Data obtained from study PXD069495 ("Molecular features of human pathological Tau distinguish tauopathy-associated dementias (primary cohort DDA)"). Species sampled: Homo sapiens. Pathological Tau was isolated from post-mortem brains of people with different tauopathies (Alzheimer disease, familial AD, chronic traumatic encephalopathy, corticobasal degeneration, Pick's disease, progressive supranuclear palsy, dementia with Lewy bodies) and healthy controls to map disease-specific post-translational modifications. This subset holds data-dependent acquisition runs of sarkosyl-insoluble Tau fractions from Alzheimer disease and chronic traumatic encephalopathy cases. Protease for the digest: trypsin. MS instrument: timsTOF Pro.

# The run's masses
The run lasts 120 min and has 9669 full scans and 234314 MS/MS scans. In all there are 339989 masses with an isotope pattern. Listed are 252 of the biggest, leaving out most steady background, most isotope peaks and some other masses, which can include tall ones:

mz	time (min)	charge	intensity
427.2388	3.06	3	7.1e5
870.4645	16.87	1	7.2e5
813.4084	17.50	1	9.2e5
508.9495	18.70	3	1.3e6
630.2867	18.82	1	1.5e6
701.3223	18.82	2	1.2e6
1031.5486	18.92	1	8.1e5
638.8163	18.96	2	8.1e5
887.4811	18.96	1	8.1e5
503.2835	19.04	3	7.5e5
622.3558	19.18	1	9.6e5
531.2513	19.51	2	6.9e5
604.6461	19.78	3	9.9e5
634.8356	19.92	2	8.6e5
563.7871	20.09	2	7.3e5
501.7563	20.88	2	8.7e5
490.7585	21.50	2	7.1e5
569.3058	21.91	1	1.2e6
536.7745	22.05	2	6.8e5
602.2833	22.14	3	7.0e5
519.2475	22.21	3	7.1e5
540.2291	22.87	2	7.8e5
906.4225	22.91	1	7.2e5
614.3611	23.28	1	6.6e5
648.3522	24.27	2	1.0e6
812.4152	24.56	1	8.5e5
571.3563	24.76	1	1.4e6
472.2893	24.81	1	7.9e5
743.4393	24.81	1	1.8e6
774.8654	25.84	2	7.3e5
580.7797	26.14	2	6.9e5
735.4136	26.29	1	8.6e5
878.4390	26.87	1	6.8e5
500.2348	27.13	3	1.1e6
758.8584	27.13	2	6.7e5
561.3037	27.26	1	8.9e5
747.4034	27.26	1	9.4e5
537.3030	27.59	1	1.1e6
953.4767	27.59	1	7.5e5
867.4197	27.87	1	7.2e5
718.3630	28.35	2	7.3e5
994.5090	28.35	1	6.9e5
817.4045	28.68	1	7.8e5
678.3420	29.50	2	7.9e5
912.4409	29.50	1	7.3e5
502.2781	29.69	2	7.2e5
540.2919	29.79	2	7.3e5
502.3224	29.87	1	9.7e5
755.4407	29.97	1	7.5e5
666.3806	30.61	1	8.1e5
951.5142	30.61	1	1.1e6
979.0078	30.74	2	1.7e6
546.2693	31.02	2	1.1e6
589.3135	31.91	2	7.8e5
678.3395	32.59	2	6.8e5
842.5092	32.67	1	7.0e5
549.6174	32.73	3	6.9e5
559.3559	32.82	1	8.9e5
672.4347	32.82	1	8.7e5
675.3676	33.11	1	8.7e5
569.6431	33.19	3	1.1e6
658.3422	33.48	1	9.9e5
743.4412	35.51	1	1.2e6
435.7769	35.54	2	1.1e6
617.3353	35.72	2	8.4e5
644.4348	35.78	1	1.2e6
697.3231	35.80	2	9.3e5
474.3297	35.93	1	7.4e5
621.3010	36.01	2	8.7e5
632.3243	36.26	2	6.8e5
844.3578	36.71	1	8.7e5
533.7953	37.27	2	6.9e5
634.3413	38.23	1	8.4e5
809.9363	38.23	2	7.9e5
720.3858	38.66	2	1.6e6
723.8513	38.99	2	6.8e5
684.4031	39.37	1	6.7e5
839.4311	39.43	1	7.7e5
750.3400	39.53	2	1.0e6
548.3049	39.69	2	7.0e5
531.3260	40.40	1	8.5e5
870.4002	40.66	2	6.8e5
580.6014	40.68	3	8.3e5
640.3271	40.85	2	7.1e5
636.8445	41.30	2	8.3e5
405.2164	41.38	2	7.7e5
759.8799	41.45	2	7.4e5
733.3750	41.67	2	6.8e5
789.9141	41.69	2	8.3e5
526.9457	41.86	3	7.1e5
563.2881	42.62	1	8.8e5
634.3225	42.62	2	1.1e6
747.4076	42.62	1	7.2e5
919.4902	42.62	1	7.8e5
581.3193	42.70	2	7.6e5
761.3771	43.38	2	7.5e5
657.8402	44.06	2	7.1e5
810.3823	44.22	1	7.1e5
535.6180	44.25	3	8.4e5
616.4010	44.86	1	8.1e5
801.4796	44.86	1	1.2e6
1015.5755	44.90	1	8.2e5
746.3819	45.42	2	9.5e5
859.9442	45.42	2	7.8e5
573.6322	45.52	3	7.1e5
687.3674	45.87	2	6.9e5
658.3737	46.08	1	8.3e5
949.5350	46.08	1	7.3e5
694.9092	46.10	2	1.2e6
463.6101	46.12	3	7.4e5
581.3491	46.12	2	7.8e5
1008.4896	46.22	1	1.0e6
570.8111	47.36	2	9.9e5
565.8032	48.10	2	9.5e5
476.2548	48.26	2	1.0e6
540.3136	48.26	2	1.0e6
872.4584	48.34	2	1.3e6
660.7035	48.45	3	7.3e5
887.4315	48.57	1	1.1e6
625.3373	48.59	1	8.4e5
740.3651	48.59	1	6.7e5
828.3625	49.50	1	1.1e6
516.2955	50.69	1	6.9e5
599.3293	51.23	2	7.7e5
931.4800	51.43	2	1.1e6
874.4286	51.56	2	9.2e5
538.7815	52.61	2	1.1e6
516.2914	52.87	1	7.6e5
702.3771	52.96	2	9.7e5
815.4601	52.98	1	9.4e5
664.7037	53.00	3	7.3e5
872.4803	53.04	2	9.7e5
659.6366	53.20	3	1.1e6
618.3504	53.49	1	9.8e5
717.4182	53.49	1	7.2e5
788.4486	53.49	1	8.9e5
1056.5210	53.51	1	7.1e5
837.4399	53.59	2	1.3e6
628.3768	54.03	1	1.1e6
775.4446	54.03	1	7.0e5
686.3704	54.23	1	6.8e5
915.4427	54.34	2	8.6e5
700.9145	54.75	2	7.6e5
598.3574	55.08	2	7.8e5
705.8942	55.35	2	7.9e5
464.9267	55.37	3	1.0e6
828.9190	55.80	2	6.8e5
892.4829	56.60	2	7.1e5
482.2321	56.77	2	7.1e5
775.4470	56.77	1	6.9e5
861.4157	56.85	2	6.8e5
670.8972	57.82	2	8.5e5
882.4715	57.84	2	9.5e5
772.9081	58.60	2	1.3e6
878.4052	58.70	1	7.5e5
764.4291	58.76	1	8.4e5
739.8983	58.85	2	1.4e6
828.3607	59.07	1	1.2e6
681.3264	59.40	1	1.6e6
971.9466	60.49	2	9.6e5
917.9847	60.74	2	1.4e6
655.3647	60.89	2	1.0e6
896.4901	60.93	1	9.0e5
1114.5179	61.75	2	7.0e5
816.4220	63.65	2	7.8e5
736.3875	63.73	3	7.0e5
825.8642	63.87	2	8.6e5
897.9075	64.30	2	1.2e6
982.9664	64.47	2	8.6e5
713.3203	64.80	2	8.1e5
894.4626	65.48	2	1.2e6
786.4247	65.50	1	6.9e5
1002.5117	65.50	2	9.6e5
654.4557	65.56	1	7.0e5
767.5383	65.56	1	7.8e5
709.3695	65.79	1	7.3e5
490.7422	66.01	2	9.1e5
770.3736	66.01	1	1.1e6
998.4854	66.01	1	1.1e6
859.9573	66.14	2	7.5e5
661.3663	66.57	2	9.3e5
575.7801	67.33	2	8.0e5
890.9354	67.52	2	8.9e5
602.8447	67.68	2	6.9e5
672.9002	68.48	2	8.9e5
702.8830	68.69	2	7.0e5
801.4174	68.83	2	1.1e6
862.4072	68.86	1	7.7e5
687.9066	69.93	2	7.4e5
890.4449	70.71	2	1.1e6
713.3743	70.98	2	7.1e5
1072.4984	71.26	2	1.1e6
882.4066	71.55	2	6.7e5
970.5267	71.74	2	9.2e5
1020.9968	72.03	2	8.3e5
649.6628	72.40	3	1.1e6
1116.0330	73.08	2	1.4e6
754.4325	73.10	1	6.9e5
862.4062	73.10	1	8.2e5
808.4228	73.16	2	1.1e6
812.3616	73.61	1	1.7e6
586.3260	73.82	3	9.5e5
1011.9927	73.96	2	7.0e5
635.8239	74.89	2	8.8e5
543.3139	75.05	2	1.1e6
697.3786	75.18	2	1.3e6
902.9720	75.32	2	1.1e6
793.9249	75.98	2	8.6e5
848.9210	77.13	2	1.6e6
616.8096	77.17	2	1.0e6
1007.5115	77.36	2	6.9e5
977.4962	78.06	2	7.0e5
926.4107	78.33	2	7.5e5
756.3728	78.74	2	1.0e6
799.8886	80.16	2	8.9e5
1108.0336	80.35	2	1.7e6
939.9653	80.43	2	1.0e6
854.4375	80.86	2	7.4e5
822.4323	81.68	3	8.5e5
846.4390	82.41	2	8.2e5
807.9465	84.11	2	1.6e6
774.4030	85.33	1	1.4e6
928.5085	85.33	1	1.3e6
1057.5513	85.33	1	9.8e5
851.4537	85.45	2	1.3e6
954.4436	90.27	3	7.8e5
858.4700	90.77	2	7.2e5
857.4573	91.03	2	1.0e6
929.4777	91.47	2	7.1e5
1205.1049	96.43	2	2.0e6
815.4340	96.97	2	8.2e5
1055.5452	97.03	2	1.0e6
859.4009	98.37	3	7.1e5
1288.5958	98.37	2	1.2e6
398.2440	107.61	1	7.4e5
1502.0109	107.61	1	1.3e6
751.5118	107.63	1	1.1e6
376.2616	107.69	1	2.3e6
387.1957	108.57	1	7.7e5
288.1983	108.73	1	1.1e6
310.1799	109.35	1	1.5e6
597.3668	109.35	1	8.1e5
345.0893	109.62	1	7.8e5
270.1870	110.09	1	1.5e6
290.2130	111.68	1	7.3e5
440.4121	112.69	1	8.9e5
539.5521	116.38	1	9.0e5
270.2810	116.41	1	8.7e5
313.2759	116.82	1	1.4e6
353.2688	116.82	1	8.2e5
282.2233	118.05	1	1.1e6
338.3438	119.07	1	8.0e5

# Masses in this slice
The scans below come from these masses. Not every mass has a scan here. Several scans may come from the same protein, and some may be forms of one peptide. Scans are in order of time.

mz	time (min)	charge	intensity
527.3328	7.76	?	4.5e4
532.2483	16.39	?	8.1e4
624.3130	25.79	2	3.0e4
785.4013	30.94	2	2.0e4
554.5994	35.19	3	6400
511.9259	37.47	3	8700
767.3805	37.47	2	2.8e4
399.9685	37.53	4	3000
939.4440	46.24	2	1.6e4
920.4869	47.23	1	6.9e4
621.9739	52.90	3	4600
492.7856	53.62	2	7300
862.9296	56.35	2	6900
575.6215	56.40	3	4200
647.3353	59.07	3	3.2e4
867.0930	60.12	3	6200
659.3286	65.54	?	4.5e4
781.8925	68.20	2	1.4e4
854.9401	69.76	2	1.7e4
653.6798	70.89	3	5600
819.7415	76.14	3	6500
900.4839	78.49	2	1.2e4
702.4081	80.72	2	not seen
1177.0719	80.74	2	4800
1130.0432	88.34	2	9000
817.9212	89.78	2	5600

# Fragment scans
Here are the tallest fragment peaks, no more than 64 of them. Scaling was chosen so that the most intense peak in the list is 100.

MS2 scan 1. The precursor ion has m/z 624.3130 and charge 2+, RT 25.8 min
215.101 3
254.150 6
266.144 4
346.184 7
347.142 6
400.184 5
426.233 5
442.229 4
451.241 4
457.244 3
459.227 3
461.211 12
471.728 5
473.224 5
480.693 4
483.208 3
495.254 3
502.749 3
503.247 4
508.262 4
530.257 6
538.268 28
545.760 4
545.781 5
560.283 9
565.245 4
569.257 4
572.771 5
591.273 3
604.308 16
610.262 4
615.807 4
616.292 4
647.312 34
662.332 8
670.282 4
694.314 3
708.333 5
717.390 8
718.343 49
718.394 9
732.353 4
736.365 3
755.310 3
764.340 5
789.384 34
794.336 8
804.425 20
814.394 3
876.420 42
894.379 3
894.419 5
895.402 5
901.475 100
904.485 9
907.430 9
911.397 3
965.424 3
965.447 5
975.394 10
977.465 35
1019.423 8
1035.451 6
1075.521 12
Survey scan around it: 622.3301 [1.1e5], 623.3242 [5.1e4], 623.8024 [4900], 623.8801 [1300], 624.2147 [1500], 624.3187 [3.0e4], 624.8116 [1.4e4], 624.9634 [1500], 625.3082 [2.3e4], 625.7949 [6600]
First choice: TAC(pam)PSLQEATR (99%)
From: Kinase non-catalytic C-lobe domain-containing protein 1 (KNDC1, Q76NI1)
Identified fragments:
m/z 604.308: y5
m/z 717.390: y6
m/z 804.425: y7
m/z 901.475: y8
m/z 451.241: y8++
m/z 1075.521: y9
m/z 538.268: y9++
m/z 347.142: b3
m/z 459.227: y4-NH3
m/z 442.229: y8-H2O++
m/z 426.233: internal-PSLQ

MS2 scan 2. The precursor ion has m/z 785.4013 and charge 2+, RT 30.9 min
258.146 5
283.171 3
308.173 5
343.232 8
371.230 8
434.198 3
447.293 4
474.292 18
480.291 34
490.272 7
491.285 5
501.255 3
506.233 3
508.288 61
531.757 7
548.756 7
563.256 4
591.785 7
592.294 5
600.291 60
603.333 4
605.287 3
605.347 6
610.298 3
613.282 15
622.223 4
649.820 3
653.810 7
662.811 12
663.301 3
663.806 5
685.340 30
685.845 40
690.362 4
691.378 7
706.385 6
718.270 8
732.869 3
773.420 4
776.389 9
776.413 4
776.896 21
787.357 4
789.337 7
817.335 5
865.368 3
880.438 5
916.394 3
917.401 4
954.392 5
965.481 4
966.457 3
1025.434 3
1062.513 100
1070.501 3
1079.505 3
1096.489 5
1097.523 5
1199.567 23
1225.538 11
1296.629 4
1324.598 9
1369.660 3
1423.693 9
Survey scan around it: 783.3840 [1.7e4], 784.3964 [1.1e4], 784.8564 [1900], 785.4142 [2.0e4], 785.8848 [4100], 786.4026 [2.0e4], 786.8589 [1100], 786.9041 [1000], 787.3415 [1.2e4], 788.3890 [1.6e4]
First choice: TVGIHPTC(pam)SEEVVK (99%)
From: Thioredoxin reductase 2, mitochondrial (TXNRD2, Q9NNW7)
Identified fragments:
m/z 474.292: y4
m/z 603.333: y5
m/z 690.362: y6
m/z 1062.513: y9
m/z 531.757: y9++
m/z 1199.567: y10
m/z 600.291: y10++
m/z 1369.660: y12
m/z 685.340: y12++
m/z 258.146: b3
m/z 371.230: b4
m/z 508.288: b5
m/z 605.347: b6
m/z 706.385: b7
m/z 880.438: b8
m/z 1096.489: b10
m/z 548.756: b10++
m/z 1225.538: b11
m/z 613.282: b11++
m/z 1324.598: b12
m/z 662.811: b12++
m/z 1423.693: b13
m/z 591.785: y10-NH3++
m/z 490.272: b5-H2O
m/z 653.810: b12-H2O++
m/z 343.232: a4
m/z 480.291: a5
m/z 1296.629: a12
m/z 776.389: prec-H2O++
m/z 776.896: prec-NH3++
m/z 308.173: internal-GIH
m/z 718.270: internal-PTC(pam)SEE
m/z 685.845: y12++ isotope

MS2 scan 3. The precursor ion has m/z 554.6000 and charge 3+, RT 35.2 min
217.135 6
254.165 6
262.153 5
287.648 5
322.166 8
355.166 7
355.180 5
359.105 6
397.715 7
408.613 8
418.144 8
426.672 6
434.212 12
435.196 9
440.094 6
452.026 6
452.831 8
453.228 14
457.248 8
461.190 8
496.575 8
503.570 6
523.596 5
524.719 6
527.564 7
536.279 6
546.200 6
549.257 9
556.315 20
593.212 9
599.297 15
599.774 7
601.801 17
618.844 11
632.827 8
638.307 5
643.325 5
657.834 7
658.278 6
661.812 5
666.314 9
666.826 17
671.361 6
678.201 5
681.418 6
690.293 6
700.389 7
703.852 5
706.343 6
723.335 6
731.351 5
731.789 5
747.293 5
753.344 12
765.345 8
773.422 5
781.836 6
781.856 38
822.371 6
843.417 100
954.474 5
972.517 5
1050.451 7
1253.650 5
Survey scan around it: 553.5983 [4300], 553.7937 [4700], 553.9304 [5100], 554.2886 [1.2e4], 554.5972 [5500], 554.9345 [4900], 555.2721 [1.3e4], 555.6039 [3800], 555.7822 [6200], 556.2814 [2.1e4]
First choice: VGC(pam)EGSSKPFFYNR (90%)
From: Intermembrane lipid transfer protein VPS13C (VPS13C, Q709C8)
Identified fragments:
m/z 599.297: y4
m/z 843.417: y6
m/z 601.801: y10++
m/z 666.314: y11++
m/z 753.344: y12++
m/z 781.856: y13++
m/z 434.212: y3-H2O
m/z 435.196: y3-NH3
m/z 954.474: y7-NH3

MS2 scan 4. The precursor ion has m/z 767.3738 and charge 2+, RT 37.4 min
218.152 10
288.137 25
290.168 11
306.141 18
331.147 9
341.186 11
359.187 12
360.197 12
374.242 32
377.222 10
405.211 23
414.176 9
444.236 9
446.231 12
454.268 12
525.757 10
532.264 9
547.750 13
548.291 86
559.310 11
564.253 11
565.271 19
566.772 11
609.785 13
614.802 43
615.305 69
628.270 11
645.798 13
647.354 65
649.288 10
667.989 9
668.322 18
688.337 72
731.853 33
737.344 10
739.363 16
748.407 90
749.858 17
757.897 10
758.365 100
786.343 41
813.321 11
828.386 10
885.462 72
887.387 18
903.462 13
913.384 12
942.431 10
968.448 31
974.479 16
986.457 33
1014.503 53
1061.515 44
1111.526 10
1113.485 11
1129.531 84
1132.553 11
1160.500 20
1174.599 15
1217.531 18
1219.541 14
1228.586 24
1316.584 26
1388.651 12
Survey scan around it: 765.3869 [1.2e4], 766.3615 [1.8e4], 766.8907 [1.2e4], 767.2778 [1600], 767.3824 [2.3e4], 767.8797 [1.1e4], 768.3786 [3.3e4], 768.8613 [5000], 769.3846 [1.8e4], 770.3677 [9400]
First choice: ASFVDEHTVC(pam)GVAK (99%)
From: Thioredoxin reductase 2, mitochondrial (TXNRD2, Q9NNW7)
Identified fragments:
m/z 218.152: y2
m/z 374.242: y4
m/z 548.291: y5
m/z 647.354: y6
m/z 748.407: y7
m/z 885.462: y8
m/z 1014.503: y9
m/z 1129.531: y10
m/z 565.271: y10++
m/z 1228.586: y11
m/z 614.802: y11++
m/z 688.337: y12++
m/z 731.853: y13++
m/z 306.141: b3
m/z 405.211: b4
m/z 649.288: b6
m/z 786.343: b7
m/z 887.387: b8
m/z 986.457: b9
m/z 1160.500: b10
m/z 1217.531: b11
m/z 1316.584: b12
m/z 1111.526: y10-H2O
m/z 288.137: b3-H2O
m/z 968.448: b9-H2O
m/z 758.365: prec-H2O++

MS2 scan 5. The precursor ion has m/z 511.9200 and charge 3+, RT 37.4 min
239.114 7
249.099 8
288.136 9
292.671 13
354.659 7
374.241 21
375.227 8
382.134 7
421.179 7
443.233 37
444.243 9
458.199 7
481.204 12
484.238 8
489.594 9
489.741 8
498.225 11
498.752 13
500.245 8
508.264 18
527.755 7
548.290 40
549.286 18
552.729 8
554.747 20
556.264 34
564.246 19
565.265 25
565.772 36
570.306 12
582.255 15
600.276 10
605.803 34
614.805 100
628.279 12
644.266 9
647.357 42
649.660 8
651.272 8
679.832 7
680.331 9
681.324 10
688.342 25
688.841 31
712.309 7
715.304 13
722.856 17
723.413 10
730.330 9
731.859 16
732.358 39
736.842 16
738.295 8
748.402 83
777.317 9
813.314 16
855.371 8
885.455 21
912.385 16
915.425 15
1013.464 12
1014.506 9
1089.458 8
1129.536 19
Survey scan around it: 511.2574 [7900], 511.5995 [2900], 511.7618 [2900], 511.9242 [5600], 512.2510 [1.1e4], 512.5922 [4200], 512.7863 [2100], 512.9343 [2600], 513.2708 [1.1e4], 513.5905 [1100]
Same neutral mass as scan 4, at another charge and at about the same time. Shared peaks include scan 4's y7, y8, y9, y10, y10++, y11++, y12++ and y13++.
First choice: ASFVDEHTVC(pam)GVAK (99%)
From: Thioredoxin reductase 2, mitochondrial (TXNRD2, Q9NNW7)
Identified fragments:
m/z 374.241: y4
m/z 548.290: y5
m/z 647.357: y6
m/z 748.402: y7
m/z 885.455: y8
m/z 443.233: y8++
m/z 1014.506: y9
m/z 1129.536: y10
m/z 565.265: y10++
m/z 614.805: y11++
m/z 688.342: y12++
m/z 731.859: y13++
m/z 498.752: y9-H2O++
m/z 556.264: y10-H2O++
m/z 605.803: y11-H2O++
m/z 679.832: y12-NH3++
m/z 722.856: y13-H2O++
m/z 288.136: b3-H2O
m/z 239.114: internal-HT
m/z 382.134: internal-DEH
m/z 481.204: internal-VDEH
m/z 680.331: y12-NH3++ isotope
m/z 688.841: y12++ isotope

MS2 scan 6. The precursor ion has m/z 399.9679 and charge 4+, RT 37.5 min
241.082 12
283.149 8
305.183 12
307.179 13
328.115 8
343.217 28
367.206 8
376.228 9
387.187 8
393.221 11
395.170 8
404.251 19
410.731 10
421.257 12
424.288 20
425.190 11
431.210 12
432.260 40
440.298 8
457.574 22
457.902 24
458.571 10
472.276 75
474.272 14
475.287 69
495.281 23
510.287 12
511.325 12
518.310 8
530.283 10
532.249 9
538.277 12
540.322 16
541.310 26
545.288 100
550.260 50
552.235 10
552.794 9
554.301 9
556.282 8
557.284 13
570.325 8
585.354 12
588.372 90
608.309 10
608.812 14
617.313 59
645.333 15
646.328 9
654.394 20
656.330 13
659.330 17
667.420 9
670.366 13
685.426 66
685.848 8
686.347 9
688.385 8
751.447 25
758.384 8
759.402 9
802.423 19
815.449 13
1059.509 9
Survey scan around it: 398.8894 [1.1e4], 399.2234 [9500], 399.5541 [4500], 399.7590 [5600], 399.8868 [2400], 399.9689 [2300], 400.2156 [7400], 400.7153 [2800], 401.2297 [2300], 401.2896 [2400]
First choice: LIHEDGIIRPYDR (90%)
From: Intermembrane lipid transfer protein VPS13C (VPS13C, Q709C8)
Identified fragments:
m/z 550.260: y4
m/z 495.281: y8++
m/z 552.794: y9++
m/z 617.313: y10++
m/z 685.848: y11++
m/z 457.574: y11+++
m/z 608.309: b5
m/z 532.249: y4-H2O
m/z 802.423: y6-NH3
m/z 608.812: y10-NH3++
m/z 686.347: y11++ isotope

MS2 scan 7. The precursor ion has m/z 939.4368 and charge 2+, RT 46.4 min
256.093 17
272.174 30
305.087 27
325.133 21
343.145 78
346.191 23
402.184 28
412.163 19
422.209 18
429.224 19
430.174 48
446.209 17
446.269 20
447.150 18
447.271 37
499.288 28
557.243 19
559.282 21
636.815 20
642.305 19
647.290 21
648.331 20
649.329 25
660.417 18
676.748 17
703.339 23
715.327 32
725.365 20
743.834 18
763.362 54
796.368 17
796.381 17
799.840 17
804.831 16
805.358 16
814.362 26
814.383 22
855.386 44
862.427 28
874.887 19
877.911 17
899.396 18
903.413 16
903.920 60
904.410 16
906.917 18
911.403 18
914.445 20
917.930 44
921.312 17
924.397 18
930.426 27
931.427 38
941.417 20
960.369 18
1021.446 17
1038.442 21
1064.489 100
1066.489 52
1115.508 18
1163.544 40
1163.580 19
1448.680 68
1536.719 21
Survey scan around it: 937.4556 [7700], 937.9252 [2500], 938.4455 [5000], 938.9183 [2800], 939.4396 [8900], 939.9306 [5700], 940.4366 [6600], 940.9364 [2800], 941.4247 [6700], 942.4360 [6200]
First choice: APC(pam)SPTSVSDVDSDALSR (99%)
From: Kinase non-catalytic C-lobe domain-containing protein 1 (KNDC1, Q76NI1)
Identified fragments:
m/z 446.269: y4
m/z 648.331: y6
m/z 763.362: y7
m/z 862.427: y8
m/z 1064.489: y10
m/z 1163.544: y11
m/z 1448.680: y14
m/z 855.386: y16++
m/z 903.920: y17++
m/z 343.145: b3
m/z 430.174: b4
m/z 814.383: b8
m/z 1115.508: b11
m/z 325.133: b3-H2O
m/z 412.163: b4-H2O
m/z 796.368: b8-H2O
m/z 402.184: a4
m/z 930.426: prec-H2O++

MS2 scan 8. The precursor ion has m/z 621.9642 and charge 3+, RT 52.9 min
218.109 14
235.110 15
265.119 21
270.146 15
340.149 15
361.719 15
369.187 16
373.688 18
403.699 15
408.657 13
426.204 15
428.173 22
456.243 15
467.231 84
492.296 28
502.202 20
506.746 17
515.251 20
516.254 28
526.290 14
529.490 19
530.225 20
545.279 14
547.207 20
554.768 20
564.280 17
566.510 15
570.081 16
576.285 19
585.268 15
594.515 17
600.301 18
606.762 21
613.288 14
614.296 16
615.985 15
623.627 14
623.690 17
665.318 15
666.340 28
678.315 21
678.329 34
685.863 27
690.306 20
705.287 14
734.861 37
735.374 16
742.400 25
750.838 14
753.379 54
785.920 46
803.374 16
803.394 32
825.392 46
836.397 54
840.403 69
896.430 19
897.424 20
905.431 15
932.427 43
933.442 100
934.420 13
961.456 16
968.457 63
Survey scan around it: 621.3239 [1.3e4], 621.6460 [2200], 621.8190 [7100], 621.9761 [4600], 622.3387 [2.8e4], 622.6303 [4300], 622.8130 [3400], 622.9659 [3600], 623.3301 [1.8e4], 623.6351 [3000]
First choice: LHPTDNFAQSSC(pam)FGLR (99%)
From: Phenazine biosynthesis-like domain-containing protein (PBLD, P30039)
Identified fragments:
m/z 492.296: y4
m/z 666.340: y5
m/z 753.379: y6
m/z 840.403: y7
m/z 968.457: y8
m/z 564.280: b5
m/z 678.315: b6
m/z 825.392: b7
m/z 896.430: b8
m/z 735.374: y6-H2O
m/z 585.268: y10-NH3++
m/z 836.397: b15-H2O++

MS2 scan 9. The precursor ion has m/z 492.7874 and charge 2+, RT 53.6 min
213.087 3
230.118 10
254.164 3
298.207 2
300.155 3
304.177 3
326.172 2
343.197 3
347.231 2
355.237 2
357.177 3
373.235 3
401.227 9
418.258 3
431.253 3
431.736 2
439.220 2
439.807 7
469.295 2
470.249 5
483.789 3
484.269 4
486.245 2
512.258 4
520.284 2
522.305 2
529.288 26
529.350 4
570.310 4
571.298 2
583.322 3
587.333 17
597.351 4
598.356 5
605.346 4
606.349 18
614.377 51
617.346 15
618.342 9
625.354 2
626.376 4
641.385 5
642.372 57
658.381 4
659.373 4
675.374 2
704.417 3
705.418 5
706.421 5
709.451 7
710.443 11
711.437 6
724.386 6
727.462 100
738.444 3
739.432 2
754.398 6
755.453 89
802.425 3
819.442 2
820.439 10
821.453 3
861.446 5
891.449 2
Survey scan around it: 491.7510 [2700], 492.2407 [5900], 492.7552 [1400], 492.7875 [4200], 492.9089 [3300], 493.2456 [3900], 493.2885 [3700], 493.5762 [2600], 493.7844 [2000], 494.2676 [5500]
First choice: RPFQLLPN (99%)
From: Isoform 3 of Arf-GAP with GTPase, ANK repeat and PH domain-containing protein 3 (AGAP3, Q96P47-3)
Identified fragments:
m/z 230.118: y2
m/z 343.197: y3
m/z 254.164: b2
m/z 401.227: b3
m/z 529.288: b4
m/z 642.372: b5
m/z 755.453: b6
m/z 213.087: y2-NH3
m/z 326.172: y3-NH3
m/z 512.258: b4-NH3
m/z 625.354: b5-NH3
m/z 738.444: b6-NH3
m/z 373.235: a3
m/z 614.377: a5
m/z 727.462: a6
m/z 483.789: prec-H2O++
m/z 484.269: prec-NH3++
m/z 355.237: internal-QLL

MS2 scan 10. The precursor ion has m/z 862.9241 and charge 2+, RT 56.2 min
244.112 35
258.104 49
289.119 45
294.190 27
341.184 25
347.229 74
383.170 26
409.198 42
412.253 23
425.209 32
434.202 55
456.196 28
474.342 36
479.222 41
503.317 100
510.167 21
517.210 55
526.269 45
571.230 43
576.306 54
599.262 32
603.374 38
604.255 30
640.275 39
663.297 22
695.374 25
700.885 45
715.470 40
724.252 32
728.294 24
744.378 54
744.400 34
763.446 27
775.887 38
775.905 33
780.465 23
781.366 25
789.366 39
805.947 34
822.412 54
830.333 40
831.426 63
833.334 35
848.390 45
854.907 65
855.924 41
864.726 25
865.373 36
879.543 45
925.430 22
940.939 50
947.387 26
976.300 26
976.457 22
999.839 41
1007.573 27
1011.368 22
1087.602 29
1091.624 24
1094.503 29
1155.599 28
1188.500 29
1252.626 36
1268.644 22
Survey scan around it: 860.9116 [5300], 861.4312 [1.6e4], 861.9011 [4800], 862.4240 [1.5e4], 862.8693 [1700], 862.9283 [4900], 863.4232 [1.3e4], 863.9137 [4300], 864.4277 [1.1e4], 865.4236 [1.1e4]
First choice: C(pam)PANNM(ox)EYLVGVSIK (99%)
From: Intermembrane lipid transfer protein VPS13C (VPS13C, Q709C8)
Identified fragments:
m/z 347.229: y3
m/z 503.317: y5
m/z 715.470: y7
m/z 1007.573: y9
m/z 1268.644: y11
m/z 775.905: y14++
m/z 571.230: b5
m/z 244.112: a2

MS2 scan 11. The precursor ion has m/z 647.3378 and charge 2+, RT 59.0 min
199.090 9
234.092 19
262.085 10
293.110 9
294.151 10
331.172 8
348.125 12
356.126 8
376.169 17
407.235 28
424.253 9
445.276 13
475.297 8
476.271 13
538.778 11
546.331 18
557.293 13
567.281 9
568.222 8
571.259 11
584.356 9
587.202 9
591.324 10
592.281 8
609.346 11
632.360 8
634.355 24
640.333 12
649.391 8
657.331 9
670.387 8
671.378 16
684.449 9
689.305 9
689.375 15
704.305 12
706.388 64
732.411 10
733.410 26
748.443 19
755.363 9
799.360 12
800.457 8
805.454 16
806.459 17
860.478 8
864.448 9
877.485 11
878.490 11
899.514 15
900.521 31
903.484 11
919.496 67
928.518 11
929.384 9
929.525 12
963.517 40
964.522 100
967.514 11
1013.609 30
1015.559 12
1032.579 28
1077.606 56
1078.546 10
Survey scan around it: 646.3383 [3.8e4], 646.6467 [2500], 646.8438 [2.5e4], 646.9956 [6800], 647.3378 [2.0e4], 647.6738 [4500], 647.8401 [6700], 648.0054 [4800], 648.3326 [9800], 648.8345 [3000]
First choice: SC(pam)LNVFNNLAK (99%)
From: Intermembrane lipid transfer protein VPS13C (VPS13C, Q709C8)
Identified fragments:
m/z 445.276: y4
m/z 706.388: y6
m/z 805.454: y7
m/z 919.496: y8
m/z 1032.579: y9
m/z 262.085: b2
m/z 1015.559: y9-NH3
m/z 571.259: b5-NH3
m/z 234.092: a2
m/z 806.459: y7 isotope

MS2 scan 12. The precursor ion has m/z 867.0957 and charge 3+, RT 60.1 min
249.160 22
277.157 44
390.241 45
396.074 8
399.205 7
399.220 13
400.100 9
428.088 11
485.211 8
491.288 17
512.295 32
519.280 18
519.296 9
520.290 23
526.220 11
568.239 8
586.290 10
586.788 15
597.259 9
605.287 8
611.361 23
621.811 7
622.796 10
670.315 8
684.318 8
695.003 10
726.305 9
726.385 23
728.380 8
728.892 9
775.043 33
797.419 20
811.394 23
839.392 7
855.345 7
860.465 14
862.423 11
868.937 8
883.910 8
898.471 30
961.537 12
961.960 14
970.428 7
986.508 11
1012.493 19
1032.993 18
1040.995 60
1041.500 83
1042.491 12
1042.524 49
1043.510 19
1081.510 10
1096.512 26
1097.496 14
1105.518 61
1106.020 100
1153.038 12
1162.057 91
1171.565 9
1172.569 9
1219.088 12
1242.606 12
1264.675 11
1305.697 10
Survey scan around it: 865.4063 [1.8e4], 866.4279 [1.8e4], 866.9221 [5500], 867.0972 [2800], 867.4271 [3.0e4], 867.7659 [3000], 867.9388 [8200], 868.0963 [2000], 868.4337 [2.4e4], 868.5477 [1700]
First choice: YLLEGTAETHELAEGSTADVLHSR (99%)
From: Intermembrane lipid transfer protein VPS13C (VPS13C, Q709C8)
Identified fragments:
m/z 399.205: y3
m/z 512.295: y4
m/z 611.361: y5
m/z 726.385: y6
m/z 797.419: y7
m/z 399.220: y7++
m/z 898.471: y8
m/z 1042.524: y10
m/z 1171.565: y11
m/z 586.290: y11++
m/z 1242.606: y12
m/z 621.811: y12++
m/z 811.394: y15++
m/z 961.960: y18++
m/z 1012.493: y19++
m/z 1040.995: y20++
m/z 1105.518: y21++
m/z 1162.057: y22++
m/z 775.043: y22+++
m/z 277.157: b2
m/z 390.241: b3
m/z 519.280: b4
m/z 622.796: b11++
m/z 1096.512: y21-H2O++
m/z 1153.038: y22-H2O++
m/z 249.160: a2
m/z 491.288: a4
m/z 586.788: y11++ isotope
m/z 1041.500: y20++ isotope
m/z 1106.020: y21++ isotope
m/z 1172.569: y11 isotope

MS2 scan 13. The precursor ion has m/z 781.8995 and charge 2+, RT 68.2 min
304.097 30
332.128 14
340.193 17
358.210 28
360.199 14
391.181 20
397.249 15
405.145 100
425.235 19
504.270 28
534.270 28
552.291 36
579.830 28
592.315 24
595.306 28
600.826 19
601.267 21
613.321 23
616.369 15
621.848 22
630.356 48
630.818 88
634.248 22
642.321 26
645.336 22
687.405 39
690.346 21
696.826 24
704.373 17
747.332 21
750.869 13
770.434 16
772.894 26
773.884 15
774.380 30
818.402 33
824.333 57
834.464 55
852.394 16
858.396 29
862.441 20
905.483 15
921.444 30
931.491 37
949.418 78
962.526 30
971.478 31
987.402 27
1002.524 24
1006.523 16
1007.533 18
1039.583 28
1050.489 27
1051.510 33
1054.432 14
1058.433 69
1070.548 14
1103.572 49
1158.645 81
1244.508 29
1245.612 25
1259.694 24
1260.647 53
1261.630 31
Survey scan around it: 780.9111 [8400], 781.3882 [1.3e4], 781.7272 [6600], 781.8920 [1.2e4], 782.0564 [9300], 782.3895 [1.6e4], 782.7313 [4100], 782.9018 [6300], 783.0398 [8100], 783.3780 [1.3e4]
First choice: C(pam)ETPVQFANIELK (99%)
From: SLIT and NTRK-like protein 4 (SLITRK4, Q8IW52)
Identified fragments:
m/z 616.369: y5
m/z 687.405: y6
m/z 834.464: y7
m/z 962.526: y8
m/z 1158.645: y10
m/z 579.830: y10++
m/z 1259.694: y11
m/z 630.356: y11++
m/z 304.097: b2
m/z 405.145: b3
m/z 601.267: b5
m/z 621.848: y11-NH3++
m/z 772.894: prec-H2O++
Likely co-fragmented peptide: TAM(ox)DQALQWLEDK, 2+, precursor 782.87. Ions: y3 391.181, y4 504.270, b6 634.248, y5 690.346, b7 747.332, y6 818.402, y7 931.491, y8 1002.524, y10 1245.612

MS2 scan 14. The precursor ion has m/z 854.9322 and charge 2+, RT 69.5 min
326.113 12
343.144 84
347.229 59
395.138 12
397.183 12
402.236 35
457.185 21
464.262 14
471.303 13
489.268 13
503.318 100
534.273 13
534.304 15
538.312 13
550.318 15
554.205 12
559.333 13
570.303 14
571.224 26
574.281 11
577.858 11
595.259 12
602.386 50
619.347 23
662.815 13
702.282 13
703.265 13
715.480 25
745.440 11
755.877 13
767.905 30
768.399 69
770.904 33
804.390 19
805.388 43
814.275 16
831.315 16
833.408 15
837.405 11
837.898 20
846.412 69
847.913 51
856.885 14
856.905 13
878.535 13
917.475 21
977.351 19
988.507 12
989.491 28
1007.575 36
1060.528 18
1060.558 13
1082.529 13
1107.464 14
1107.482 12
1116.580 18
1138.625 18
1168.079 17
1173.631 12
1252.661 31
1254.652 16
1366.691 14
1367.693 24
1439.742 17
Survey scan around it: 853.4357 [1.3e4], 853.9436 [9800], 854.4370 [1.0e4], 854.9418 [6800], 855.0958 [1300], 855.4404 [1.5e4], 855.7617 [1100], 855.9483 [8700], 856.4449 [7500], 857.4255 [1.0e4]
Relative to scan 10, this peptide measures about 15.98 Da lighter. The peaks in common include that scan's b5, y3, y5, y7 and y9. Shifted by that mass, divided by the ion's charge: scan 10's y11 to 1252.661, y14++ to 767.905.
First choice: C(pam)PANNMEYLVGVSIK (99%)
From: Intermembrane lipid transfer protein VPS13C (VPS13C, Q709C8)
Identified fragments:
m/z 347.229: y3
m/z 503.318: y5
m/z 602.386: y6
m/z 715.480: y7
m/z 878.535: y8
m/z 1007.575: y9
m/z 1138.625: y10
m/z 1252.661: y11
m/z 1366.691: y12
m/z 767.905: y14++
m/z 343.144: b3
m/z 457.185: b4
m/z 571.224: b5
m/z 702.282: b6
m/z 831.315: b7
m/z 1107.464: b9
m/z 554.205: b5-NH3
m/z 814.275: b7-NH3
m/z 977.351: b8-NH3
m/z 846.412: prec-NH3++
m/z 397.183: internal-PANN

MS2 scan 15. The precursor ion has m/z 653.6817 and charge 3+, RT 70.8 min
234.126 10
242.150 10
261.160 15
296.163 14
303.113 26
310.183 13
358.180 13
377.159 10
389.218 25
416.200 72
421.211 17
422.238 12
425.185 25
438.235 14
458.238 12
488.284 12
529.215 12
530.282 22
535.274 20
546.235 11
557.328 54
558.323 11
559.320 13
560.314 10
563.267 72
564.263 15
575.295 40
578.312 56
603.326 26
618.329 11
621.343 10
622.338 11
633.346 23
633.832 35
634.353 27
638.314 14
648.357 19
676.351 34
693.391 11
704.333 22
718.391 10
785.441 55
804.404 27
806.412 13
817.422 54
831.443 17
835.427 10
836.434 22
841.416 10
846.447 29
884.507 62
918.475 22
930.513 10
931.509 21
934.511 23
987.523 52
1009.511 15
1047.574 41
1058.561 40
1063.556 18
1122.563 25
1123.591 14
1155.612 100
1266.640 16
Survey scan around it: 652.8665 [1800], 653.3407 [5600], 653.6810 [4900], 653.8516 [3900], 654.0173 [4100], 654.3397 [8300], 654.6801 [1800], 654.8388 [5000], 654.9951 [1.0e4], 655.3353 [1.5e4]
First choice: C(pam)QLFIQPAGILEHQYK (99%)
From: Intermembrane lipid transfer protein VPS13C (VPS13C, Q709C8)
Identified fragments:
m/z 438.235: y3
m/z 575.295: y4
m/z 704.333: y5
m/z 817.422: y6
m/z 930.513: y7
m/z 987.523: y8
m/z 1058.561: y9
m/z 1155.612: y10
m/z 578.312: y10++
m/z 303.113: b2
m/z 416.200: b3
m/z 563.267: b4
m/z 676.351: b5
m/z 804.404: b6
m/z 421.211: y3-NH3
m/z 1266.640: y11-NH3
m/z 633.346: y11-H2O++
m/z 633.832: y11-NH3++
m/z 546.235: b4-NH3
m/z 535.274: a4
m/z 648.357: a5
m/z 242.150: internal-QL
m/z 261.160: internal-LF
m/z 389.218: internal-QLF

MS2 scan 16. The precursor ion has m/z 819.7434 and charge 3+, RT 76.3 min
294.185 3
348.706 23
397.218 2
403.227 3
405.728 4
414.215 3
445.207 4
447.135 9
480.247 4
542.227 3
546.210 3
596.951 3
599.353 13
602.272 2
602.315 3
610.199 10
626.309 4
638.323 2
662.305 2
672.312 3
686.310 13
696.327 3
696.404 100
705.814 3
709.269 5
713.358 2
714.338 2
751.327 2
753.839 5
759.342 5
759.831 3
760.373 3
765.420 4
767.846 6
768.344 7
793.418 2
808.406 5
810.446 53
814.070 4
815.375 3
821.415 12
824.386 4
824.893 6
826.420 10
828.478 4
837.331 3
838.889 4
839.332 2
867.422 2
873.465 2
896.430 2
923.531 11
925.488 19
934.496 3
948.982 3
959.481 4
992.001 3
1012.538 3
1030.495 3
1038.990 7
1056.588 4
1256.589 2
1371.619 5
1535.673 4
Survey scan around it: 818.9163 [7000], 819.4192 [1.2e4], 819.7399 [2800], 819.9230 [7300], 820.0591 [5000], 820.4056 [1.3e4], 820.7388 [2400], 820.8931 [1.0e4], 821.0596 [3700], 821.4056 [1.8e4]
First choice: VHNQFSLVSDEDYLNPPVIDR (99%)
From: Intermembrane lipid transfer protein VPS13C (VPS13C, Q709C8)
Identified fragments:
m/z 403.227: y3
m/z 599.353: y5
m/z 696.404: y6
m/z 348.706: y6++
m/z 810.446: y7
m/z 405.728: y7++
m/z 923.531: y8
m/z 626.309: b5
m/z 826.420: b7
m/z 925.488: b8
m/z 1256.589: b11
m/z 1371.619: b12
m/z 686.310: b12++
m/z 767.846: b13++
m/z 824.386: b14++
m/z 793.418: y7-NH3
m/z 397.218: y7-NH3++
m/z 714.338: y12-H2O++
m/z 808.406: b7-H2O
m/z 815.375: b14-H2O++
m/z 814.070: prec-NH3+++
m/z 447.135: internal-SDED
m/z 768.344: b13++ isotope
m/z 824.893: b14++ isotope

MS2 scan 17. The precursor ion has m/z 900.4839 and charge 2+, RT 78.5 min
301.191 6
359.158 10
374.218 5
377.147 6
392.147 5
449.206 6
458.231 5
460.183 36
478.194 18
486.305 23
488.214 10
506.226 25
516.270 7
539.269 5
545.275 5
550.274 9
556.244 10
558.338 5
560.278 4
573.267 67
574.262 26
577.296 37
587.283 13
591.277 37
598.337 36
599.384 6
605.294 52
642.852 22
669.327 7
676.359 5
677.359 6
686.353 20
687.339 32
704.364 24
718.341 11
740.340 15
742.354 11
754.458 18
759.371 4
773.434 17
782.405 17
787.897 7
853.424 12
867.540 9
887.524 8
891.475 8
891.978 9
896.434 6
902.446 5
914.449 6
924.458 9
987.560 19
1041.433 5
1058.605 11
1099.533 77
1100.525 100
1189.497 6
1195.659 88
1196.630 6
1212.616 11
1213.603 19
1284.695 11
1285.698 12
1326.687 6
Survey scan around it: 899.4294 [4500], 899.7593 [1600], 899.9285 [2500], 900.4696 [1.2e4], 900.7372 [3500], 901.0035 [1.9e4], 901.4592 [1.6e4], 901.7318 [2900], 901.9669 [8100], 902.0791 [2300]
First choice: LLSDSPEATLC(pam)LPLTR (90%)
From: Kinase non-catalytic C-lobe domain-containing protein 1 (KNDC1, Q76NI1)
Identified fragments:
m/z 486.305: y4
m/z 599.384: y5
m/z 773.434: y6
m/z 987.560: y8
m/z 1058.605: y9
m/z 1284.695: y11
m/z 642.852: y11++
m/z 516.270: b5
m/z 742.354: b7
m/z 914.449: b9
m/z 677.359: y12-H2O++
m/z 896.434: b9-H2O
m/z 891.475: prec-H2O++
m/z 891.978: prec-NH3++
m/z 1285.698: y11 isotope

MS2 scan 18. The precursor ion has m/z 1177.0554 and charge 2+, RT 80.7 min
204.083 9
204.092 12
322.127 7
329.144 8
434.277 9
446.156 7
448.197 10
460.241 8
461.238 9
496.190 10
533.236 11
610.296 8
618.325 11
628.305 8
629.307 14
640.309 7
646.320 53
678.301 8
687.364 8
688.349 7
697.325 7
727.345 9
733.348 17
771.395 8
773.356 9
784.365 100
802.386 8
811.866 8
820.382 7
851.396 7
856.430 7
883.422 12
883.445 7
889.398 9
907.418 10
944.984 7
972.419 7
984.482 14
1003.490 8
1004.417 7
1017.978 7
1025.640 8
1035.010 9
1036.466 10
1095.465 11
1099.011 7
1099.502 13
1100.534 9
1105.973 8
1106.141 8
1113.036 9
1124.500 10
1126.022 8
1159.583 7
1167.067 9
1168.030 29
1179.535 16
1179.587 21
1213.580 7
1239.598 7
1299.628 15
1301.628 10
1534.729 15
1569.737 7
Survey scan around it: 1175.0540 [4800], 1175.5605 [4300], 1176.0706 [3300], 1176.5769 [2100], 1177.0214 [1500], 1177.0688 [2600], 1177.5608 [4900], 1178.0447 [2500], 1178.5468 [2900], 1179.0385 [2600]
First choice: ISTSAWSSSFSLDTVGSYGC(pam)VK (99%)
From: Intermembrane lipid transfer protein VPS13C (VPS13C, Q709C8)
Identified fragments:
m/z 640.309: y5
m/z 727.345: y6
m/z 784.365: y7
m/z 883.445: y8
m/z 984.482: y9
m/z 1099.502: y10
m/z 1299.628: y12
m/z 460.241: b5
m/z 646.320: b6
m/z 733.348: b7
m/z 820.382: b8
m/z 907.418: b9
m/z 1569.737: b15
m/z 628.305: b6-H2O
m/z 889.398: b9-H2O
m/z 1036.466: b10-H2O
m/z 618.325: a6

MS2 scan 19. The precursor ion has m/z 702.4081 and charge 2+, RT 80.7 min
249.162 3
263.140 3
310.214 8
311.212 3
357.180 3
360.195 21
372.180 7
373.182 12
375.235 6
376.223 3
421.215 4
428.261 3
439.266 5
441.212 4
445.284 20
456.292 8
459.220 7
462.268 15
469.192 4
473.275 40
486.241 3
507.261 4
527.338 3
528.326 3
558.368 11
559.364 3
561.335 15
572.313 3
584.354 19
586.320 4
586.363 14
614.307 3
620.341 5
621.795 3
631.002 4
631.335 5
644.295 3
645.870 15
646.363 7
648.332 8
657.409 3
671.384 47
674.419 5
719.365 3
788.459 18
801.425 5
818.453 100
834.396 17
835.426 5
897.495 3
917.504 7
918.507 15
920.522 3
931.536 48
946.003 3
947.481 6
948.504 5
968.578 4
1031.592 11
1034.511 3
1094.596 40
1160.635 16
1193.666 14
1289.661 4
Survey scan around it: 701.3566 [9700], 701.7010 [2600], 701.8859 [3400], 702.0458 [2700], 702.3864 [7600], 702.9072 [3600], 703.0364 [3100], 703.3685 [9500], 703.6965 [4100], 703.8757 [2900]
First choice: LPVYIFSGAPLAR (99%)
From: SLIT and NTRK-like protein 4 (SLITRK4, Q8IW52)
Identified fragments:
m/z 456.292: y4
m/z 527.338: y5
m/z 584.354: y6
m/z 671.384: y7
m/z 818.453: y8
m/z 931.536: y9
m/z 1094.596: y10
m/z 1193.666: y11
m/z 645.870: y12++
m/z 310.214: b3
m/z 473.275: b4
m/z 586.363: b5
m/z 948.504: b9
m/z 439.266: y4-NH3
m/z 801.425: y8-NH3
m/z 445.284: a4
m/z 558.368: a5
m/z 920.522: a9
m/z 263.140: internal-VY
m/z 360.195: internal-PVY
m/z 376.223: internal-VYI
m/z 620.341: internal-PVYIF

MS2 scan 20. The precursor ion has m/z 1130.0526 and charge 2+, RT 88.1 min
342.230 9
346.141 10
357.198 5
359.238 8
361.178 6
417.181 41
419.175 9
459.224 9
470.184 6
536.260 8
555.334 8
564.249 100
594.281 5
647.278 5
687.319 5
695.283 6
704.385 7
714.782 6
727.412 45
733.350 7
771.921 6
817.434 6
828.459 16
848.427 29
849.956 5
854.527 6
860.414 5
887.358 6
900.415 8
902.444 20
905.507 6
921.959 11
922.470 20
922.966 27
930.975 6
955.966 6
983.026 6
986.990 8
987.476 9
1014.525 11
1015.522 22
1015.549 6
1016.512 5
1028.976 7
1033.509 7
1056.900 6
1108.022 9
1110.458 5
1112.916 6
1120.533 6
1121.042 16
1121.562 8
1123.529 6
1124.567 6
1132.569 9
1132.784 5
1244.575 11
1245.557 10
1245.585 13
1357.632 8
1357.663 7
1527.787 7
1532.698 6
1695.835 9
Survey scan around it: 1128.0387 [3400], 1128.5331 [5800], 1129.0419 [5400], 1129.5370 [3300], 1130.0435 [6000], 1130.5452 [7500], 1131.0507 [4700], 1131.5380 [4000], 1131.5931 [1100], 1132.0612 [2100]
First choice: C(pam)IEFPAGLIDDGETPEAAALR (90%)
From: ADP-sugar pyrophosphatase (NUDT5, Q9UKK9)
Identified fragments:
m/z 359.238: y3
m/z 727.412: y7
m/z 828.459: y8
m/z 1014.525: y10
m/z 1244.575: y12
m/z 1357.663: y13
m/z 848.427: y17++
m/z 921.959: y18++
m/z 417.181: b3
m/z 564.249: b4
m/z 902.444: b8
m/z 1015.522: b9
m/z 1245.585: b11
m/z 1532.698: b14
m/z 1121.042: prec-H2O++

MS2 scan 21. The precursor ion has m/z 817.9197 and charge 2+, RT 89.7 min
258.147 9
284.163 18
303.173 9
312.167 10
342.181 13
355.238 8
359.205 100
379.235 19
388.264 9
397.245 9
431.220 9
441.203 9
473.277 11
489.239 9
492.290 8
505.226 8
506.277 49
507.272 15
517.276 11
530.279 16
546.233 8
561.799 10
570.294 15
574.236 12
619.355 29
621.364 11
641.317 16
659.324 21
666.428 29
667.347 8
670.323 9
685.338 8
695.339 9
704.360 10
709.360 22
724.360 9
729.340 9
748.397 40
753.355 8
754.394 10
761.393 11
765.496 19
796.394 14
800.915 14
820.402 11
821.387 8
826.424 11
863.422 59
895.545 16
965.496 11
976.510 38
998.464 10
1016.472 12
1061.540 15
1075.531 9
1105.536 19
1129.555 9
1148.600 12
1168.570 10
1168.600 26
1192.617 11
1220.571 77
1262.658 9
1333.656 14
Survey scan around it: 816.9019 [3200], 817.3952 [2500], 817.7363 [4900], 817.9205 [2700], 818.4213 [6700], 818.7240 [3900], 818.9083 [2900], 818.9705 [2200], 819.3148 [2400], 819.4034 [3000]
First choice: LSTIDELDELFPSR (99%)
From: SLIT and NTRK-like protein 4 (SLITRK4, Q8IW52)
Identified fragments:
m/z 359.205: y3
m/z 506.277: y4
m/z 619.355: y5
m/z 748.397: y6
m/z 863.422: y7
m/z 976.510: y8
m/z 1105.536: y9
m/z 1220.571: y10
m/z 1333.656: y11
m/z 530.279: b5
m/z 659.324: b6
m/z 1016.472: b9
m/z 1129.555: b10
m/z 342.181: y3-NH3
m/z 489.239: y4-NH3
m/z 284.163: b3-H2O
m/z 397.245: b4-H2O
m/z 641.317: b6-H2O
m/z 754.394: b7-H2O
m/z 998.464: b9-H2O
m/z 505.226: internal-DELF

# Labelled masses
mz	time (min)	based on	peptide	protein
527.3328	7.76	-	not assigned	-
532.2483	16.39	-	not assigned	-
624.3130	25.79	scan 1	TAC(pam)PSLQEATR	KNDC1
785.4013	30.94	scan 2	TVGIHPTC(pam)SEEVVK	TXNRD2
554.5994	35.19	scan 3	VGC(pam)EGSSKPFFYNR	VPS13C
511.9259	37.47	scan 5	ASFVDEHTVC(pam)GVAK	TXNRD2
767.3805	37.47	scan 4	ASFVDEHTVC(pam)GVAK	TXNRD2
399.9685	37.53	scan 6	LIHEDGIIRPYDR	VPS13C
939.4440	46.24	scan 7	APC(pam)SPTSVSDVDSDALSR	KNDC1
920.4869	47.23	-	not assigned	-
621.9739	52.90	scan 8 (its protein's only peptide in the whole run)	LHPTDNFAQSSC(pam)FGLR	PBLD (rests on one peptide)
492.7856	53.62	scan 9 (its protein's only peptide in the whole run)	RPFQLLPN	AGAP3 (rests on one peptide)
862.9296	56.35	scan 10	C(pam)PANNM(ox)EYLVGVSIK	VPS13C
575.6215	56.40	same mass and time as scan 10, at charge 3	C(pam)PANNM(ox)EYLVGVSIK	VPS13C
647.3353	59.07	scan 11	SC(pam)LNVFNNLAK	VPS13C
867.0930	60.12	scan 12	YLLEGTAETHELAEGSTADVLHSR	VPS13C
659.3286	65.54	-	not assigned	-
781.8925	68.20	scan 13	C(pam)ETPVQFANIELK	SLITRK4
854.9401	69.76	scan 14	C(pam)PANNMEYLVGVSIK	VPS13C
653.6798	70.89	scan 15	C(pam)QLFIQPAGILEHQYK	VPS13C
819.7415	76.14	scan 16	VHNQFSLVSDEDYLNPPVIDR	VPS13C
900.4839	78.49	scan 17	LLSDSPEATLC(pam)LPLTR	KNDC1
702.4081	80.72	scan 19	LPVYIFSGAPLAR	SLITRK4
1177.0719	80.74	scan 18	ISTSAWSSSFSLDTVGSYGC(pam)VK	VPS13C
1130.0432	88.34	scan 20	C(pam)IEFPAGLIDDGETPEAAALR	NUDT5
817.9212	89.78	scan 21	LSTIDELDELFPSR	SLITRK4

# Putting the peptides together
- Scans 1, 7 and 17: 3 peptides of Kinase non-catalytic C-lobe domain-containing protein 1 (KNDC1, Q76NI1). These scans cover residues 311-326, 888-898 and 1010-1027 of its 1749 residues.
- Scans 2, 4 and 5: 2 peptides of Thioredoxin reductase 2, mitochondrial (TXNRD2, Q9NNW7). These scans cover residues 159-172 and 493-506 of its 524 residues.
- Scans 3, 6, 10, 11, 12, 14, 15, 16 and 18: 8 peptides of Intermembrane lipid transfer protein VPS13C (VPS13C, Q709C8). These scans cover residues 1271-1291, 2394-2404, 2588-2603, 2682-2705, 2820-2856, 2923-2936 and 3599-3611 of its 3753 residues.
- Scans 13, 19 and 21: 3 peptides of SLIT and NTRK-like protein 4 (SLITRK4, Q8IW52). These scans cover residues 488-500, 560-572 and 740-753 of its 837 residues.